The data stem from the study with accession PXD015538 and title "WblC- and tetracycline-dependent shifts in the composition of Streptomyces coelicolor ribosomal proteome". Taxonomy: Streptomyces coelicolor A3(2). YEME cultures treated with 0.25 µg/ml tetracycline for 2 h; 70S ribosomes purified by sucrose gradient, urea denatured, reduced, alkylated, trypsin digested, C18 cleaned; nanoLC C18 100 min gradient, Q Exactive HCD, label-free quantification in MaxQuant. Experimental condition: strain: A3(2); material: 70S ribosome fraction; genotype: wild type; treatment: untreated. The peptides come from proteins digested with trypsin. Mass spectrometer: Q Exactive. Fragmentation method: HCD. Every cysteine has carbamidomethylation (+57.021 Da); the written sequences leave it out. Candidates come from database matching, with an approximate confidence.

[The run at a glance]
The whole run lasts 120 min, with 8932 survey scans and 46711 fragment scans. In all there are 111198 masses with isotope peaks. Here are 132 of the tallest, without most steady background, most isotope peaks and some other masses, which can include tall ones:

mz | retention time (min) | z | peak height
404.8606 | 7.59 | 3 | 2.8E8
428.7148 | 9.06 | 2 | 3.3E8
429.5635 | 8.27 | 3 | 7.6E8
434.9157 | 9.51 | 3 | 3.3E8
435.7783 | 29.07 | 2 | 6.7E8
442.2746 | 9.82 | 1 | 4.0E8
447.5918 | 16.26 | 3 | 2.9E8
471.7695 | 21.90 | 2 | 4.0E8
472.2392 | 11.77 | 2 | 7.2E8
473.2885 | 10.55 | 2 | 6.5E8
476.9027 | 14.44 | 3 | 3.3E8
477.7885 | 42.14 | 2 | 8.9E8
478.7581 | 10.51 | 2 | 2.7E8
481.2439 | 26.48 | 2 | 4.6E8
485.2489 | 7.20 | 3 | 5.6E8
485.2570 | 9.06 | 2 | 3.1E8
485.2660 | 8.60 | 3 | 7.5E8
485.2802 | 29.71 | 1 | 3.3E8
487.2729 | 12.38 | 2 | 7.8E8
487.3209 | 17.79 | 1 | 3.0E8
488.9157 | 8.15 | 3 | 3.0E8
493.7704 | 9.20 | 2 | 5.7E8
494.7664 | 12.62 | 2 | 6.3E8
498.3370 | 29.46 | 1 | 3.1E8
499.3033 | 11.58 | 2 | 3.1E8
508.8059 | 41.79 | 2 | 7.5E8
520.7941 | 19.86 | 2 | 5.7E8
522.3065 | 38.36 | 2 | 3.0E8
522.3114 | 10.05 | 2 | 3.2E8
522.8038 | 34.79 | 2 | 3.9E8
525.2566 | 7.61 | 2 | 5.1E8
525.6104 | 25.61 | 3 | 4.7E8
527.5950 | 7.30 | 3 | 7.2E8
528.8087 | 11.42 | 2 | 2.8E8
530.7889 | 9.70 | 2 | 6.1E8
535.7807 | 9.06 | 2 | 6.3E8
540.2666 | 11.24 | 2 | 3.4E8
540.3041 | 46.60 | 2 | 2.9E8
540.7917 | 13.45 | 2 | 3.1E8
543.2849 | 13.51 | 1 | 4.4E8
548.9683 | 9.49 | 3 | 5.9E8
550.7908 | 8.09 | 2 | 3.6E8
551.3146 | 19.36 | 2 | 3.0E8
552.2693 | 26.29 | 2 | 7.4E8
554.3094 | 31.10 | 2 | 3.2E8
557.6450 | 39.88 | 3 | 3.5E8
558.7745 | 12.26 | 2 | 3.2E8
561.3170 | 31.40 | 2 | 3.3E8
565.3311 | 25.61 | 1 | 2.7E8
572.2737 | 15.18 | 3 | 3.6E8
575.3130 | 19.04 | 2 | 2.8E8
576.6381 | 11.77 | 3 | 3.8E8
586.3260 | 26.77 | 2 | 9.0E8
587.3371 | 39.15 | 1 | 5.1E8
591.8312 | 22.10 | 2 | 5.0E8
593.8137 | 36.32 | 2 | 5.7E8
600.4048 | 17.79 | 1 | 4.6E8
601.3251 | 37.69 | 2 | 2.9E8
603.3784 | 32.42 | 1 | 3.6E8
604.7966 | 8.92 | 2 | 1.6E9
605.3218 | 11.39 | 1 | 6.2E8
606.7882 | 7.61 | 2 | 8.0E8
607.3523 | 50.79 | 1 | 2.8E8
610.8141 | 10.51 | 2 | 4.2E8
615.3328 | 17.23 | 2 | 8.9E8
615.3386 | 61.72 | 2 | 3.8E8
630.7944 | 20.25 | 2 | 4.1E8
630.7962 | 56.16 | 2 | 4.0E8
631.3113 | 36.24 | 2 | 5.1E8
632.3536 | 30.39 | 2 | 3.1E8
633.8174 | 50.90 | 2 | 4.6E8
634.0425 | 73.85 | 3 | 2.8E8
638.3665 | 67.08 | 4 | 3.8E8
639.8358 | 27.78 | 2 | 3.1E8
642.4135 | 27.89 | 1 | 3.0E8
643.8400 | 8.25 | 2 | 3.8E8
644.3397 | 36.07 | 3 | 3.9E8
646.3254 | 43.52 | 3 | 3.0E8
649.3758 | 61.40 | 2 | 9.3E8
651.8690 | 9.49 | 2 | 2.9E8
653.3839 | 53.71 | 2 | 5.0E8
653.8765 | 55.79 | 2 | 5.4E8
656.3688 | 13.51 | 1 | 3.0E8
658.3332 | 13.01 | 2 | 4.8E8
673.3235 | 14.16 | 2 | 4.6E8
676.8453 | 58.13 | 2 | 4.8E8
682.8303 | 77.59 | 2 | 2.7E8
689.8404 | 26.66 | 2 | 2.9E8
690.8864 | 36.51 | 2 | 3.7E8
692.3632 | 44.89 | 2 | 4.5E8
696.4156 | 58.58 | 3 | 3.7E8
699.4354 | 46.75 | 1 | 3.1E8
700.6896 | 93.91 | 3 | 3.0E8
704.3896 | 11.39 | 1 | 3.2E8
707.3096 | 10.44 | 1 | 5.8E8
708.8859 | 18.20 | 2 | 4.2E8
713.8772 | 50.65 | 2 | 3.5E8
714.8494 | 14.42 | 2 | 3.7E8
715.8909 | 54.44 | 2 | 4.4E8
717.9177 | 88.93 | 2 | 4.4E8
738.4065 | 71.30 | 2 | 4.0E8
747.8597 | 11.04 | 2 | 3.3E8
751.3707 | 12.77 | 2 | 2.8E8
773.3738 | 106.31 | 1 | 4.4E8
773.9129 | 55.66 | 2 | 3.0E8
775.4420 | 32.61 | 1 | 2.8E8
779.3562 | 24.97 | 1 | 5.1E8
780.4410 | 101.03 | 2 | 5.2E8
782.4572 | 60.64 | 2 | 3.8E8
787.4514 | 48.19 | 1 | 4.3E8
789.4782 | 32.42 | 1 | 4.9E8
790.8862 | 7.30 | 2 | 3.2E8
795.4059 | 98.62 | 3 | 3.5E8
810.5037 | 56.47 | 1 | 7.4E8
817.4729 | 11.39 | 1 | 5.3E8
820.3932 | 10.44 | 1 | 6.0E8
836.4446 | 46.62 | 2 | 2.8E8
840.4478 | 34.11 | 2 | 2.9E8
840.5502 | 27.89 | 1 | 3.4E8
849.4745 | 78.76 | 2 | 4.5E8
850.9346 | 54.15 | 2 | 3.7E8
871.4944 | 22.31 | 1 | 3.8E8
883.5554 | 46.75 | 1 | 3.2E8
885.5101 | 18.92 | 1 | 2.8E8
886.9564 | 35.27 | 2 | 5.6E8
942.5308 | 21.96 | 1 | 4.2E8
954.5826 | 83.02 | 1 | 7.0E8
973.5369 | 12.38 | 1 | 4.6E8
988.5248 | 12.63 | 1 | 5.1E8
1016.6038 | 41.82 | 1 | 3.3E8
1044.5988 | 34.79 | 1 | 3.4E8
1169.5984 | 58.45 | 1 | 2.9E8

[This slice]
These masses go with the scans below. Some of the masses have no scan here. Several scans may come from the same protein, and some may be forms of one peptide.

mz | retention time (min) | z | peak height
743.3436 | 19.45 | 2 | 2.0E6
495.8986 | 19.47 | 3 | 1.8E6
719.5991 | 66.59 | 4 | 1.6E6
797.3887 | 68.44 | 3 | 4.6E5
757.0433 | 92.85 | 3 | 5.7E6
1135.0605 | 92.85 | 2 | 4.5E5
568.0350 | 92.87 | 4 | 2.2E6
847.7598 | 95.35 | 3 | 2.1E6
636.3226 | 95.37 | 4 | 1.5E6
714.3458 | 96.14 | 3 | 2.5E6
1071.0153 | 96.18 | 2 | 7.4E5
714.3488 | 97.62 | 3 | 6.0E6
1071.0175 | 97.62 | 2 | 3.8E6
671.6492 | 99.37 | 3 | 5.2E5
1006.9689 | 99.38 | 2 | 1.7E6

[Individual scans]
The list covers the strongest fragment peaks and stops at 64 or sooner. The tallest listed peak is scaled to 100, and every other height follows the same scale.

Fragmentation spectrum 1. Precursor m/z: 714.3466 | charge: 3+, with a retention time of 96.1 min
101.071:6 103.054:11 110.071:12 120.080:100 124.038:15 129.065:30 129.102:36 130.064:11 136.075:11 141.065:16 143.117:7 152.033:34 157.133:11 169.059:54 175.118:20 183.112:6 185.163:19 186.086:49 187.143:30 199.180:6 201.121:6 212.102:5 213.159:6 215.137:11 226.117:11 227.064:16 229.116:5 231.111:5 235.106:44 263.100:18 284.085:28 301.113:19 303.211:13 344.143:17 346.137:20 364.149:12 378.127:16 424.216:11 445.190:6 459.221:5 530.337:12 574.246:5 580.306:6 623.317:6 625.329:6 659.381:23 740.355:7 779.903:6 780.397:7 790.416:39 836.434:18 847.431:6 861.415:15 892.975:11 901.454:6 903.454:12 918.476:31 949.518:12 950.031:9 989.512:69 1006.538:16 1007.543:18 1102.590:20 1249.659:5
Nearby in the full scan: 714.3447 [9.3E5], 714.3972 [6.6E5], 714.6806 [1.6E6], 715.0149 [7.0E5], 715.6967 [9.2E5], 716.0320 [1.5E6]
Annotated peaks: 303.211 is y2 +RK, 530.337 is y4 +QV, 659.381 is y5 +E, 790.416 is y6 +M, 918.476 is y7 +Q, 989.512 is y8 +A, 1102.590 is y9 +L, 1249.659 is y10 +F, 625.329 is y10^2, 740.355 is y12^2 +DD, 847.431 is y14^2 +TL, 186.086 is b2 +GQ, 301.113 is b3 +D, 129.102 is y1-H2O, 901.454 is y7-NH3, 169.059 is b2-NH3, 284.085 is b3-NH3, 187.143 is int. TL-CO, 201.121 is int. LD-CO, 215.137 is int. TL, 229.116 is int. LD, 235.106 is int. DF-CO, 263.100 is int. DF, 344.143 is int. LDD, 346.137 is int. DFT-H2O, 364.149 is int. DFT, 378.127 is int. DDF, 445.190 is int. TLDD, 101.071 is imm. Q, 120.080 is imm. F
Candidate peptides: {"GQDFTLDDFLAQMEQVRK": "99%"}
Protein: Signal recognition particle protein (ffh, O69874)

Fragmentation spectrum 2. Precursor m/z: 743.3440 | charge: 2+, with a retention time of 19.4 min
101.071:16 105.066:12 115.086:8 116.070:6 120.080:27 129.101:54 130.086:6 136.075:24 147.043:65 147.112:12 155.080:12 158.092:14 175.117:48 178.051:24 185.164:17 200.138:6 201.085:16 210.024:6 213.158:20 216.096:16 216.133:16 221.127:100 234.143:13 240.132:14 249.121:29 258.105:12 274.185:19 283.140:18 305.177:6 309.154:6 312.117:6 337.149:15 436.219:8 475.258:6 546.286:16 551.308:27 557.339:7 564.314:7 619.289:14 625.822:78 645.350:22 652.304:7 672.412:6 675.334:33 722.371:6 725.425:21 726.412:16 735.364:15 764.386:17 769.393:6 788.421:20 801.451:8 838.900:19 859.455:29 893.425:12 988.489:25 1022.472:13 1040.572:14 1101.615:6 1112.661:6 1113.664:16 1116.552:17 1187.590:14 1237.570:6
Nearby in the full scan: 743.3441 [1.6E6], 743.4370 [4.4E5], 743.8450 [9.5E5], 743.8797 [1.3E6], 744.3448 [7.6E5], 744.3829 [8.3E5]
Annotated peaks: 147.112 is y1 +K, 234.143 is y2 +S, 305.177 is y3 +A, 436.219 is y4 +M, 564.314 is y5 +K, 764.386 is y7 +AE, 893.425 is y8 +E, 1022.472 is y9 +E, 1237.570 is y11 +SQ, 619.289 is y11^2, 249.121 is b2 +TF, 129.101 is y1-H2O, 130.086 is y1-NH3, 216.133 is y2-H2O, 675.334 is y6-H2O, 221.127 is a2, 101.071 is imm. Q, 120.080 is imm. F
Candidate peptides: {"TFSQEEAEKMASK": "99%"}
Protein: Signal recognition particle protein (ffh, O69874)

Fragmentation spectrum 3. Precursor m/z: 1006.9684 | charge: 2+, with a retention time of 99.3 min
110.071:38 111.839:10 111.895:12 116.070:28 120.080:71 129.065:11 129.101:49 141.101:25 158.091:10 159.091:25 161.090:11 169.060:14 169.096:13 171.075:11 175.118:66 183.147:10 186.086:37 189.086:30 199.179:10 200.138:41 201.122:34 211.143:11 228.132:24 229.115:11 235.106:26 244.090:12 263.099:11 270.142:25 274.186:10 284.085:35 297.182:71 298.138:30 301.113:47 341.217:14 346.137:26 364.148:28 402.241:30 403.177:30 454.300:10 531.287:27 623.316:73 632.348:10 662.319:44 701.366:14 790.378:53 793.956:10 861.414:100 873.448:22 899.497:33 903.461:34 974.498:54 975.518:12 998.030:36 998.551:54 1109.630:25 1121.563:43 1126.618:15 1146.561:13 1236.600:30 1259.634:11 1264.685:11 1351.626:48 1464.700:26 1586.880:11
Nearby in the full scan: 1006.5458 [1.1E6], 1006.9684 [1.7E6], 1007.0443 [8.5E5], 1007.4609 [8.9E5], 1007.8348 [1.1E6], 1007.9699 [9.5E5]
Relative to scan 1, this peptide measures about 128.10 Da lighter. Shared peaks include scan 1's b2 and b3. Moved by the same mass: that scan's y2 to 175.118 (y1 here), y4 to 402.241 (y3 here), y5 to 531.287 (y4 here), y7 to 790.378 (y6 here), y8 to 861.414 (y7 here).
Annotated peaks: 175.118 is y1 +R, 274.186 is y2 +V, 402.241 is y3 +Q, 531.287 is y4 +E, 790.378 is y6 +QM, 861.414 is y7 +A, 974.498 is y8 +L, 1121.563 is y9 +F, 1236.600 is y10 +D, 1464.700 is y12 +LD, 186.086 is b2 +GQ, 301.113 is b3 +D, 662.319 is b6 +FTL, 1351.626 is b12, 169.060 is b2-NH3, 284.085 is b3-NH3, 158.091 is a2, 200.138 is int. QV-CO, 201.122 is int. LD-CO, 228.132 is int. QV, 229.115 is int. LD, 235.106 is int. DF-CO, 244.090 is int. QD, 263.099 is int. DF, 346.137 is int. DFT-H2O, 364.148 is int. DFT, 120.080 is imm. F
Candidate peptides: {"GQDFTLDDFLAQMEQVR": "99%"}
Protein: Signal recognition particle protein (ffh, O69874)

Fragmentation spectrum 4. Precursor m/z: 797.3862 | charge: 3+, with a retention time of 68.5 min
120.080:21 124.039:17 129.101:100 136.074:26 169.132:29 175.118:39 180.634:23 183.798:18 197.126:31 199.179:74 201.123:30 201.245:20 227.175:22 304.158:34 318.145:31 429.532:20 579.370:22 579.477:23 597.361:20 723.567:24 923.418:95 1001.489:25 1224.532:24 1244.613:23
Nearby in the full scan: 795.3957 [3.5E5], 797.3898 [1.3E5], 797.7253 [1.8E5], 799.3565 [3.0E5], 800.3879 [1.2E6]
Annotated peaks: 175.118 is y1 +R, 304.158 is y2 +E, 1001.489 is y8, 1244.613 is y10 +KD, 923.418 is y16^2, 227.175 is b2 +LL, 199.179 is a2, 318.145 is int. LGM[+15.9949]
Candidate peptides: {"LLGM[+15.9949]LPGMGQMKDQINNLDER isolated at M+1": "85%"}
Protein: Signal recognition particle protein (ffh, O69874)

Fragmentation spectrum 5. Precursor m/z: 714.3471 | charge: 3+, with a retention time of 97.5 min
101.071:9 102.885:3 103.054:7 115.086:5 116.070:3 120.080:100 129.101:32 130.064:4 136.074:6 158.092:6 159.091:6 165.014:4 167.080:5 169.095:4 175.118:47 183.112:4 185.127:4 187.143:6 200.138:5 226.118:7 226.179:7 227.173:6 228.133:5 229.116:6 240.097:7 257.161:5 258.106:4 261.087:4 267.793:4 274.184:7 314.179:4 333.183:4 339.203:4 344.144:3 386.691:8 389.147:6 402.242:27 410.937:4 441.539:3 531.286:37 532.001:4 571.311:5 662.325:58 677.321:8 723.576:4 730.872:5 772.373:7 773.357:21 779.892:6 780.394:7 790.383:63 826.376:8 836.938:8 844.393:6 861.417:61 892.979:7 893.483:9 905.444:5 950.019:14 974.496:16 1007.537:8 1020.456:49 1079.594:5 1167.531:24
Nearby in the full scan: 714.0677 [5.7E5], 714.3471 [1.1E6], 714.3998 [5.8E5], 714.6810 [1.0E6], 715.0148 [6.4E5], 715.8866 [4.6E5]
Relative to scan 3, the neutral mass is about 128.10 Da heavier. The peaks in common include scan 3's y1, y2, y3, y4, y6, y7 and y8. Shifted by that mass: that scan's b2 to 314.179 (b3 here).
Annotated peaks: 175.118 is y1 +R, 274.184 is y2 +V, 402.242 is y3 +Q, 531.286 is y4 +E, 662.325 is y5 +M, 790.383 is y6 +Q, 861.417 is y7 +A, 974.496 is y8 +L, 314.179 is b3 +KGQ, 677.321 is b6 +DFT, 1020.456 is b9 +LDD, 1167.531 is b10 +F, 158.092 is y1-NH3, 257.161 is y2-NH3, 772.373 is y6-H2O, 773.357 is y6-NH3, 386.691 is y6-H2O^2, 844.393 is y7-NH3, 169.095 is b2-NH3, 185.127 is int. LA, 200.138 is int. QV-CO, 228.133 is int. QV, 229.116 is int. LD, 240.097 is int. EQ-H2O, 258.106 is int. EQ, 261.087 is int. ME, 344.144 is int. LDD, 389.147 is int. QME, 101.071 is imm. Q, 120.080 is imm. F
Candidate peptides: {"KGQDFTLDDFLAQMEQVR": "99%"}
Protein: Signal recognition particle protein (ffh, O69874)

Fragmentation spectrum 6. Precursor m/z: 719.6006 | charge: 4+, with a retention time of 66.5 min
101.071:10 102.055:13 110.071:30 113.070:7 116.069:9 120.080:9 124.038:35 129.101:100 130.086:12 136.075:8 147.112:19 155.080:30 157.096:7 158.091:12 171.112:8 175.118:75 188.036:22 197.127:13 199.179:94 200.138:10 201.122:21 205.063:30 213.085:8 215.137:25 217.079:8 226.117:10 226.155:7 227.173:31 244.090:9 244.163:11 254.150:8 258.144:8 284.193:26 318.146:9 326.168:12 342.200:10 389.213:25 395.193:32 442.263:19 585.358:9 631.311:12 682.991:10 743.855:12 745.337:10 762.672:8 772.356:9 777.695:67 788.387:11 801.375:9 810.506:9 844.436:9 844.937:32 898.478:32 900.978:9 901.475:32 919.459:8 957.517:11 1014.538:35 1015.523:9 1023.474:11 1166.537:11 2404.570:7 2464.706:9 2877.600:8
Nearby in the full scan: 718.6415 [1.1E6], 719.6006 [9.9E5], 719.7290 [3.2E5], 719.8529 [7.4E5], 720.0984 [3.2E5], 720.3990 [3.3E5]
Annotated peaks: 175.118 is y1 +R, 389.213 is y3 +VD, 395.193 is y6^2 +ERD, 743.855 is y12^2, 801.375 is y13^2 +D, 1023.474 is y17^2, 227.173 is b2 +LL, 284.193 is b3 +G, 158.091 is y1-NH3, 772.356 is y6-NH3, 199.179 is a2, 101.071 is imm. Q, 102.055 is imm. E
Candidate peptides: {"LLGMLPGM[+15.9949]GQMKDQINNLDERDVDR isolated at M+1": "45%", "LLGM[+15.9949]LPGMGQMKDQINNLDERDVDR isolated at M+1": "25%", "LLGMLP[+15.9949]GMGQMKDQINNLDERDVDR isolated at M+1": "15%"}
Protein: Signal recognition particle protein (ffh, O69874)

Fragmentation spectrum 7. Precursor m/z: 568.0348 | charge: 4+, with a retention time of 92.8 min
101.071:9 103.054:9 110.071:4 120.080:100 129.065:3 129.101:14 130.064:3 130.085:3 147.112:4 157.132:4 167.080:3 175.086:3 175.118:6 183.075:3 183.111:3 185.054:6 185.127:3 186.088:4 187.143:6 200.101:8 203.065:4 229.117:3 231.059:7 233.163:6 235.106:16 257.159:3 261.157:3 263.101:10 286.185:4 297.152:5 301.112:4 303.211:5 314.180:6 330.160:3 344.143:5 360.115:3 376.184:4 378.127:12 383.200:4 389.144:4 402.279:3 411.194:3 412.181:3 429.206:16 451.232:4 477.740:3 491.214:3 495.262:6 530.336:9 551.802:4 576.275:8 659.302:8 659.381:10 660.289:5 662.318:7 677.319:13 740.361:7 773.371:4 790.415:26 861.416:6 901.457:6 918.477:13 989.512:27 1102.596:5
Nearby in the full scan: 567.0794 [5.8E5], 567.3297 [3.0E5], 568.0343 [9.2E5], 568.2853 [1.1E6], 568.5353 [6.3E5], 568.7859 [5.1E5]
Compared with scan 5, the neutral mass is about 128.09 Da heavier. The peaks in common include scan 5's b3 and b6. Shifted by that mass: that scan's y1 to 303.211 (y2 here), y2 to 402.279 (y3 here), y3 to 530.336 (y4 here), y4 to 659.381 (y5 here), y6 to 918.477 (y7 here).
Annotated peaks: 147.112 is y1 +K, 303.211 is y2 +R, 402.279 is y3 +V, 530.336 is y4 +Q, 659.381 is y5 +E, 918.477 is y7 +QM, 989.512 is y8 +A, 495.262 is y8^2, 1102.596 is y9 +L, 551.802 is y9^2, 314.180 is b3 +KGQ, 429.206 is b4 +D, 576.275 is b5 +F, 677.319 is b6 +T, 740.361 is b13^2, 129.101 is y1-H2O, 130.085 is y1-NH3, 257.159 is y4-NH3^2, 901.457 is y7-NH3, 451.232 is y7-NH3^2, 297.152 is b3-NH3, 411.194 is b4-H2O, 412.181 is b4-NH3, 660.289 is b6-NH3, 330.160 is b6-H2O^2, 773.371 is b7-NH3, 286.185 is a3, 157.132 is int. LA-CO, 185.127 is int. LA, 186.088 is int. GQ, 200.101 is int. AQ, 203.065 is int. DD-CO, 229.117 is int. LD, 231.059 is int. DD, 233.163 is int. FL-CO, 235.106 is int. DF-CO, 261.157 is int. FL, 263.101 is int. DF, 301.112 is int. GQD, 344.143 is int. LDD, 376.184 is int. DFL, 378.127 is int. DDF, 389.144 is int. QME, 491.214 is int. LDDF, 101.071 is imm. Q, 120.080 is imm. F
Candidate peptides: {"KGQDFTLDDFLAQMEQVRK": "99%"}
Protein: Signal recognition particle protein (ffh, O69874)

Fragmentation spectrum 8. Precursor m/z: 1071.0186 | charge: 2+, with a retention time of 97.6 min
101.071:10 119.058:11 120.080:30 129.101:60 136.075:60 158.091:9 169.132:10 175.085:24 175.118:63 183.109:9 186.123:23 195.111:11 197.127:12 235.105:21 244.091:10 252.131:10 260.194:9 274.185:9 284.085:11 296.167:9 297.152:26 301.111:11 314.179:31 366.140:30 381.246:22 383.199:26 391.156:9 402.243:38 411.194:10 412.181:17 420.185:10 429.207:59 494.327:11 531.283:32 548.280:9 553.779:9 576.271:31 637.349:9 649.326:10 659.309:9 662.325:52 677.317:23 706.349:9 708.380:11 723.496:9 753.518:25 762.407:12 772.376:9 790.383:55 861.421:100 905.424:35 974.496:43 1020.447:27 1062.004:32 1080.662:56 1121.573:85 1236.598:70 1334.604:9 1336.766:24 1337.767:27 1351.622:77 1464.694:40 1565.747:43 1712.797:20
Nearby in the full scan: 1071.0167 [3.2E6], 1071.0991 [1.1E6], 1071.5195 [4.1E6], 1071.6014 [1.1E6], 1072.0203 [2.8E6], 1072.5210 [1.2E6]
The same neutral mass as scan 5, in a different charge state and at about the same time. Shared peaks include scan 5's y1, y2, y3, y4, y5, y6, y7 and y8.
Annotated peaks: 175.118 is y1 +R, 274.185 is y2 +V, 402.243 is y3 +Q, 531.283 is y4 +E, 662.325 is y5 +M, 790.383 is y6 +Q, 861.421 is y7 +A, 974.496 is y8 +L, 1121.573 is y9 +F, 1236.598 is y10 +D, 1351.622 is y11 +D, 1464.694 is y12 +L, 1565.747 is y13 +T, 1712.797 is y14 +F, 186.123 is b2 +KG, 314.179 is b3 +Q, 429.207 is b4 +D, 576.271 is b5 +F, 677.317 is b6 +T, 905.424 is b8 +LD, 1020.447 is b9 +D, 158.091 is y1-NH3, 772.376 is y6-H2O, 296.167 is b3-H2O, 297.152 is b3-NH3, 411.194 is b4-H2O, 412.181 is b4-NH3, 659.309 is b6-H2O, 1334.604 is b12-NH3, 548.280 is a5, 649.326 is a6, 1062.004 is parent-H2O^2, 244.091 is int. QD, 301.111 is int. GQD, 391.156 is int. QDF, 101.071 is imm. Q, 120.080 is imm. F
Candidate peptides: {"KGQDFTLDDFLAQMEQVR": "99%"}
Protein: Signal recognition particle protein (ffh, O69874)

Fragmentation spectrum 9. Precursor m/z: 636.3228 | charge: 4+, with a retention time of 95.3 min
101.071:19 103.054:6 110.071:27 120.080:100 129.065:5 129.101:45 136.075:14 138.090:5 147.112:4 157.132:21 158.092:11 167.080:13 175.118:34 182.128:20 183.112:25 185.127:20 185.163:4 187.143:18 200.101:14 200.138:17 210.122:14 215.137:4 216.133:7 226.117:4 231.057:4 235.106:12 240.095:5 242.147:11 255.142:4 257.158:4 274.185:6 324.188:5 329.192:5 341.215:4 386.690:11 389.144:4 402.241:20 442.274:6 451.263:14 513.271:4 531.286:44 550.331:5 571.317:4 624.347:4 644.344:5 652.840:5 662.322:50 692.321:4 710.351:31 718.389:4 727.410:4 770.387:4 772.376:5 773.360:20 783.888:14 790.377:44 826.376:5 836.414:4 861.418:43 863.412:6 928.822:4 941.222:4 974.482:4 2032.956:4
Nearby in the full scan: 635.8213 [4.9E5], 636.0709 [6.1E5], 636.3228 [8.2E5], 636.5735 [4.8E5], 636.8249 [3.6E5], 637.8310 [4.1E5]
Annotated peaks: 175.118 is y1 +R, 274.185 is y2 +V, 402.241 is y3 +Q, 531.286 is y4 +E, 662.322 is y5 +M, 790.377 is y6 +Q, 861.418 is y7 +A, 185.127 is b2 +LA, 652.840 is b12^2, 710.351 is b13^2 +D, 783.888 is b14^2 +F, 158.092 is y1-NH3, 257.158 is y2-NH3, 513.271 is y4-H2O, 772.376 is y6-H2O, 773.360 is y6-NH3, 386.690 is y6-H2O^2, 157.132 is a2, 187.143 is int. TL-CO, 200.101 is int. AQ, 215.137 is int. TL, 216.133 is int. SK, 231.057 is int. DD, 389.144 is int. QME, 442.274 is int. KKGQ, 101.071 is imm. Q, 120.080 is imm. F
Candidate peptides: {"LASKKGQDFTLDDFLAQMEQVR isolated at M+2": "99%"}
Protein: Signal recognition particle protein (ffh, O69874)

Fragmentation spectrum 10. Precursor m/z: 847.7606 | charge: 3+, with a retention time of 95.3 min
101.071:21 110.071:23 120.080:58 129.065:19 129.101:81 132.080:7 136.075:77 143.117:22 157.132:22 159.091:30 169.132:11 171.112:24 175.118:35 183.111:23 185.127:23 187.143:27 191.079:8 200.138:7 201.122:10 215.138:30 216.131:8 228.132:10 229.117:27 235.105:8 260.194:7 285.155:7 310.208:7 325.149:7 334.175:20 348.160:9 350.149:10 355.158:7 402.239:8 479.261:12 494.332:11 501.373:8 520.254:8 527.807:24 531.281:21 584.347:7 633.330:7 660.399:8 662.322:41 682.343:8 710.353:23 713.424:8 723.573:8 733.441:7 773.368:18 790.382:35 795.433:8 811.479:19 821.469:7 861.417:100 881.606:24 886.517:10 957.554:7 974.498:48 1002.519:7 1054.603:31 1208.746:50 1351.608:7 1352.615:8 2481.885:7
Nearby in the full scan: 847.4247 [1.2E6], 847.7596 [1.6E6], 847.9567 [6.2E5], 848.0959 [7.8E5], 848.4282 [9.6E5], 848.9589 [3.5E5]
Annotated peaks: 175.118 is y1 +R, 402.239 is y3 +QV, 531.281 is y4 +E, 662.322 is y5 +M, 790.382 is y6 +Q, 861.417 is y7 +A, 974.498 is y8 +L, 1351.608 is y11 +DDF, 185.127 is b2 +LA, 713.424 is b7, 710.353 is b13^2, 479.261 is b9-H2O^2, 157.132 is a2, 101.071 is imm. Q, 120.080 is imm. F, 1352.615 is y11+i
Candidate peptides: {"LASKKGQDFTLDDFLAQMEQVR isolated at M+1": "99%"}
Protein: Signal recognition particle protein (ffh, O69874)

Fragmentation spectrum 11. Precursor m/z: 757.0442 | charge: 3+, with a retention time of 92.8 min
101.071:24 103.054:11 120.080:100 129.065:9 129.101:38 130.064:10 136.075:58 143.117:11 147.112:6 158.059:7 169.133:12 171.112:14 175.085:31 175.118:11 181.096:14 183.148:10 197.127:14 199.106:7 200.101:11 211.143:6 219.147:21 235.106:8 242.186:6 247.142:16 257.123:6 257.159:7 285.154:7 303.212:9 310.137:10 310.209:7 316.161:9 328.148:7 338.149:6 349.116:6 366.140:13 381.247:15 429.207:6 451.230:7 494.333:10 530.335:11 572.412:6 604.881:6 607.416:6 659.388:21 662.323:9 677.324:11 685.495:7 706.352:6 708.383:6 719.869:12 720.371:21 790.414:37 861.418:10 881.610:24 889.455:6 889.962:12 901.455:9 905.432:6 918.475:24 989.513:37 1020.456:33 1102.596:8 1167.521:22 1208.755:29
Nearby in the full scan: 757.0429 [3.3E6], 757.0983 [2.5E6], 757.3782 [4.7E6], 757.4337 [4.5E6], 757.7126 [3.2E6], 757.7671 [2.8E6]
Same neutral mass as scan 7, in a different charge state and at about the same time. Shared peaks include scan 7's b6, y1, y2, y4, y5, y7, y8 and y9.
Annotated peaks: 147.112 is y1 +K, 303.212 is y2 +R, 530.335 is y4 +QV, 659.388 is y5 +E, 918.475 is y7 +QM, 989.513 is y8 +A, 1102.596 is y9 +L, 429.207 is b4, 677.324 is b6 +FT, 790.414 is b7 +L, 905.432 is b8 +D, 1020.456 is b9 +D, 1167.521 is b10 +F, 129.101 is y1-H2O, 257.159 is y4-NH3^2, 901.455 is y7-NH3, 451.230 is y7-NH3^2, 101.071 is imm. Q, 120.080 is imm. F
Candidate peptides: {"KGQDFTLDDFLAQMEQVRK": "99%"}
Protein: Signal recognition particle protein (ffh, O69874)

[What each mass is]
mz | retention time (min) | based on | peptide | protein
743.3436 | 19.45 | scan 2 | TFSQEEAEKMASK | ffh
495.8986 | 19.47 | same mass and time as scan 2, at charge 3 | TFSQEEAEKMASK | ffh
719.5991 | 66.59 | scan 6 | LLGMLPGM[+15.9949]GQMKDQINNLDERDVDR isolated at M+1 (site uncertain) | ffh
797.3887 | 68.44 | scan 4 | LLGM[+15.9949]LPGMGQMKDQINNLDER isolated at M+1 | ffh
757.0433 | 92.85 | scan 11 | KGQDFTLDDFLAQMEQVRK | ffh
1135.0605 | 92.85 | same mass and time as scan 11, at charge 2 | KGQDFTLDDFLAQMEQVRK | ffh
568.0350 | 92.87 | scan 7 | KGQDFTLDDFLAQMEQVRK | ffh
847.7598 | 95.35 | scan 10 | LASKKGQDFTLDDFLAQMEQVR isolated at M+1 | ffh
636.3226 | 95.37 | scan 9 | LASKKGQDFTLDDFLAQMEQVR isolated at M+2 | ffh
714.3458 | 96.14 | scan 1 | GQDFTLDDFLAQMEQVRK | ffh
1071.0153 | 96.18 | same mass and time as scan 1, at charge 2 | GQDFTLDDFLAQMEQVRK | ffh
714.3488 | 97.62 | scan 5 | KGQDFTLDDFLAQMEQVR | ffh
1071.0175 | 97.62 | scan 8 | KGQDFTLDDFLAQMEQVR | ffh
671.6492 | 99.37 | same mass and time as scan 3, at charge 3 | GQDFTLDDFLAQMEQVR | ffh
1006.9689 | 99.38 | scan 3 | GQDFTLDDFLAQMEQVR | ffh

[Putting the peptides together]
- Scans 1, 2, 3, 4, 5, 6, 7, 8, 9, 10 and 11: 8 peptides of Signal recognition particle protein (ffh, O69874). These scans cover residues 346-381 and 388-412 of its 550 residues.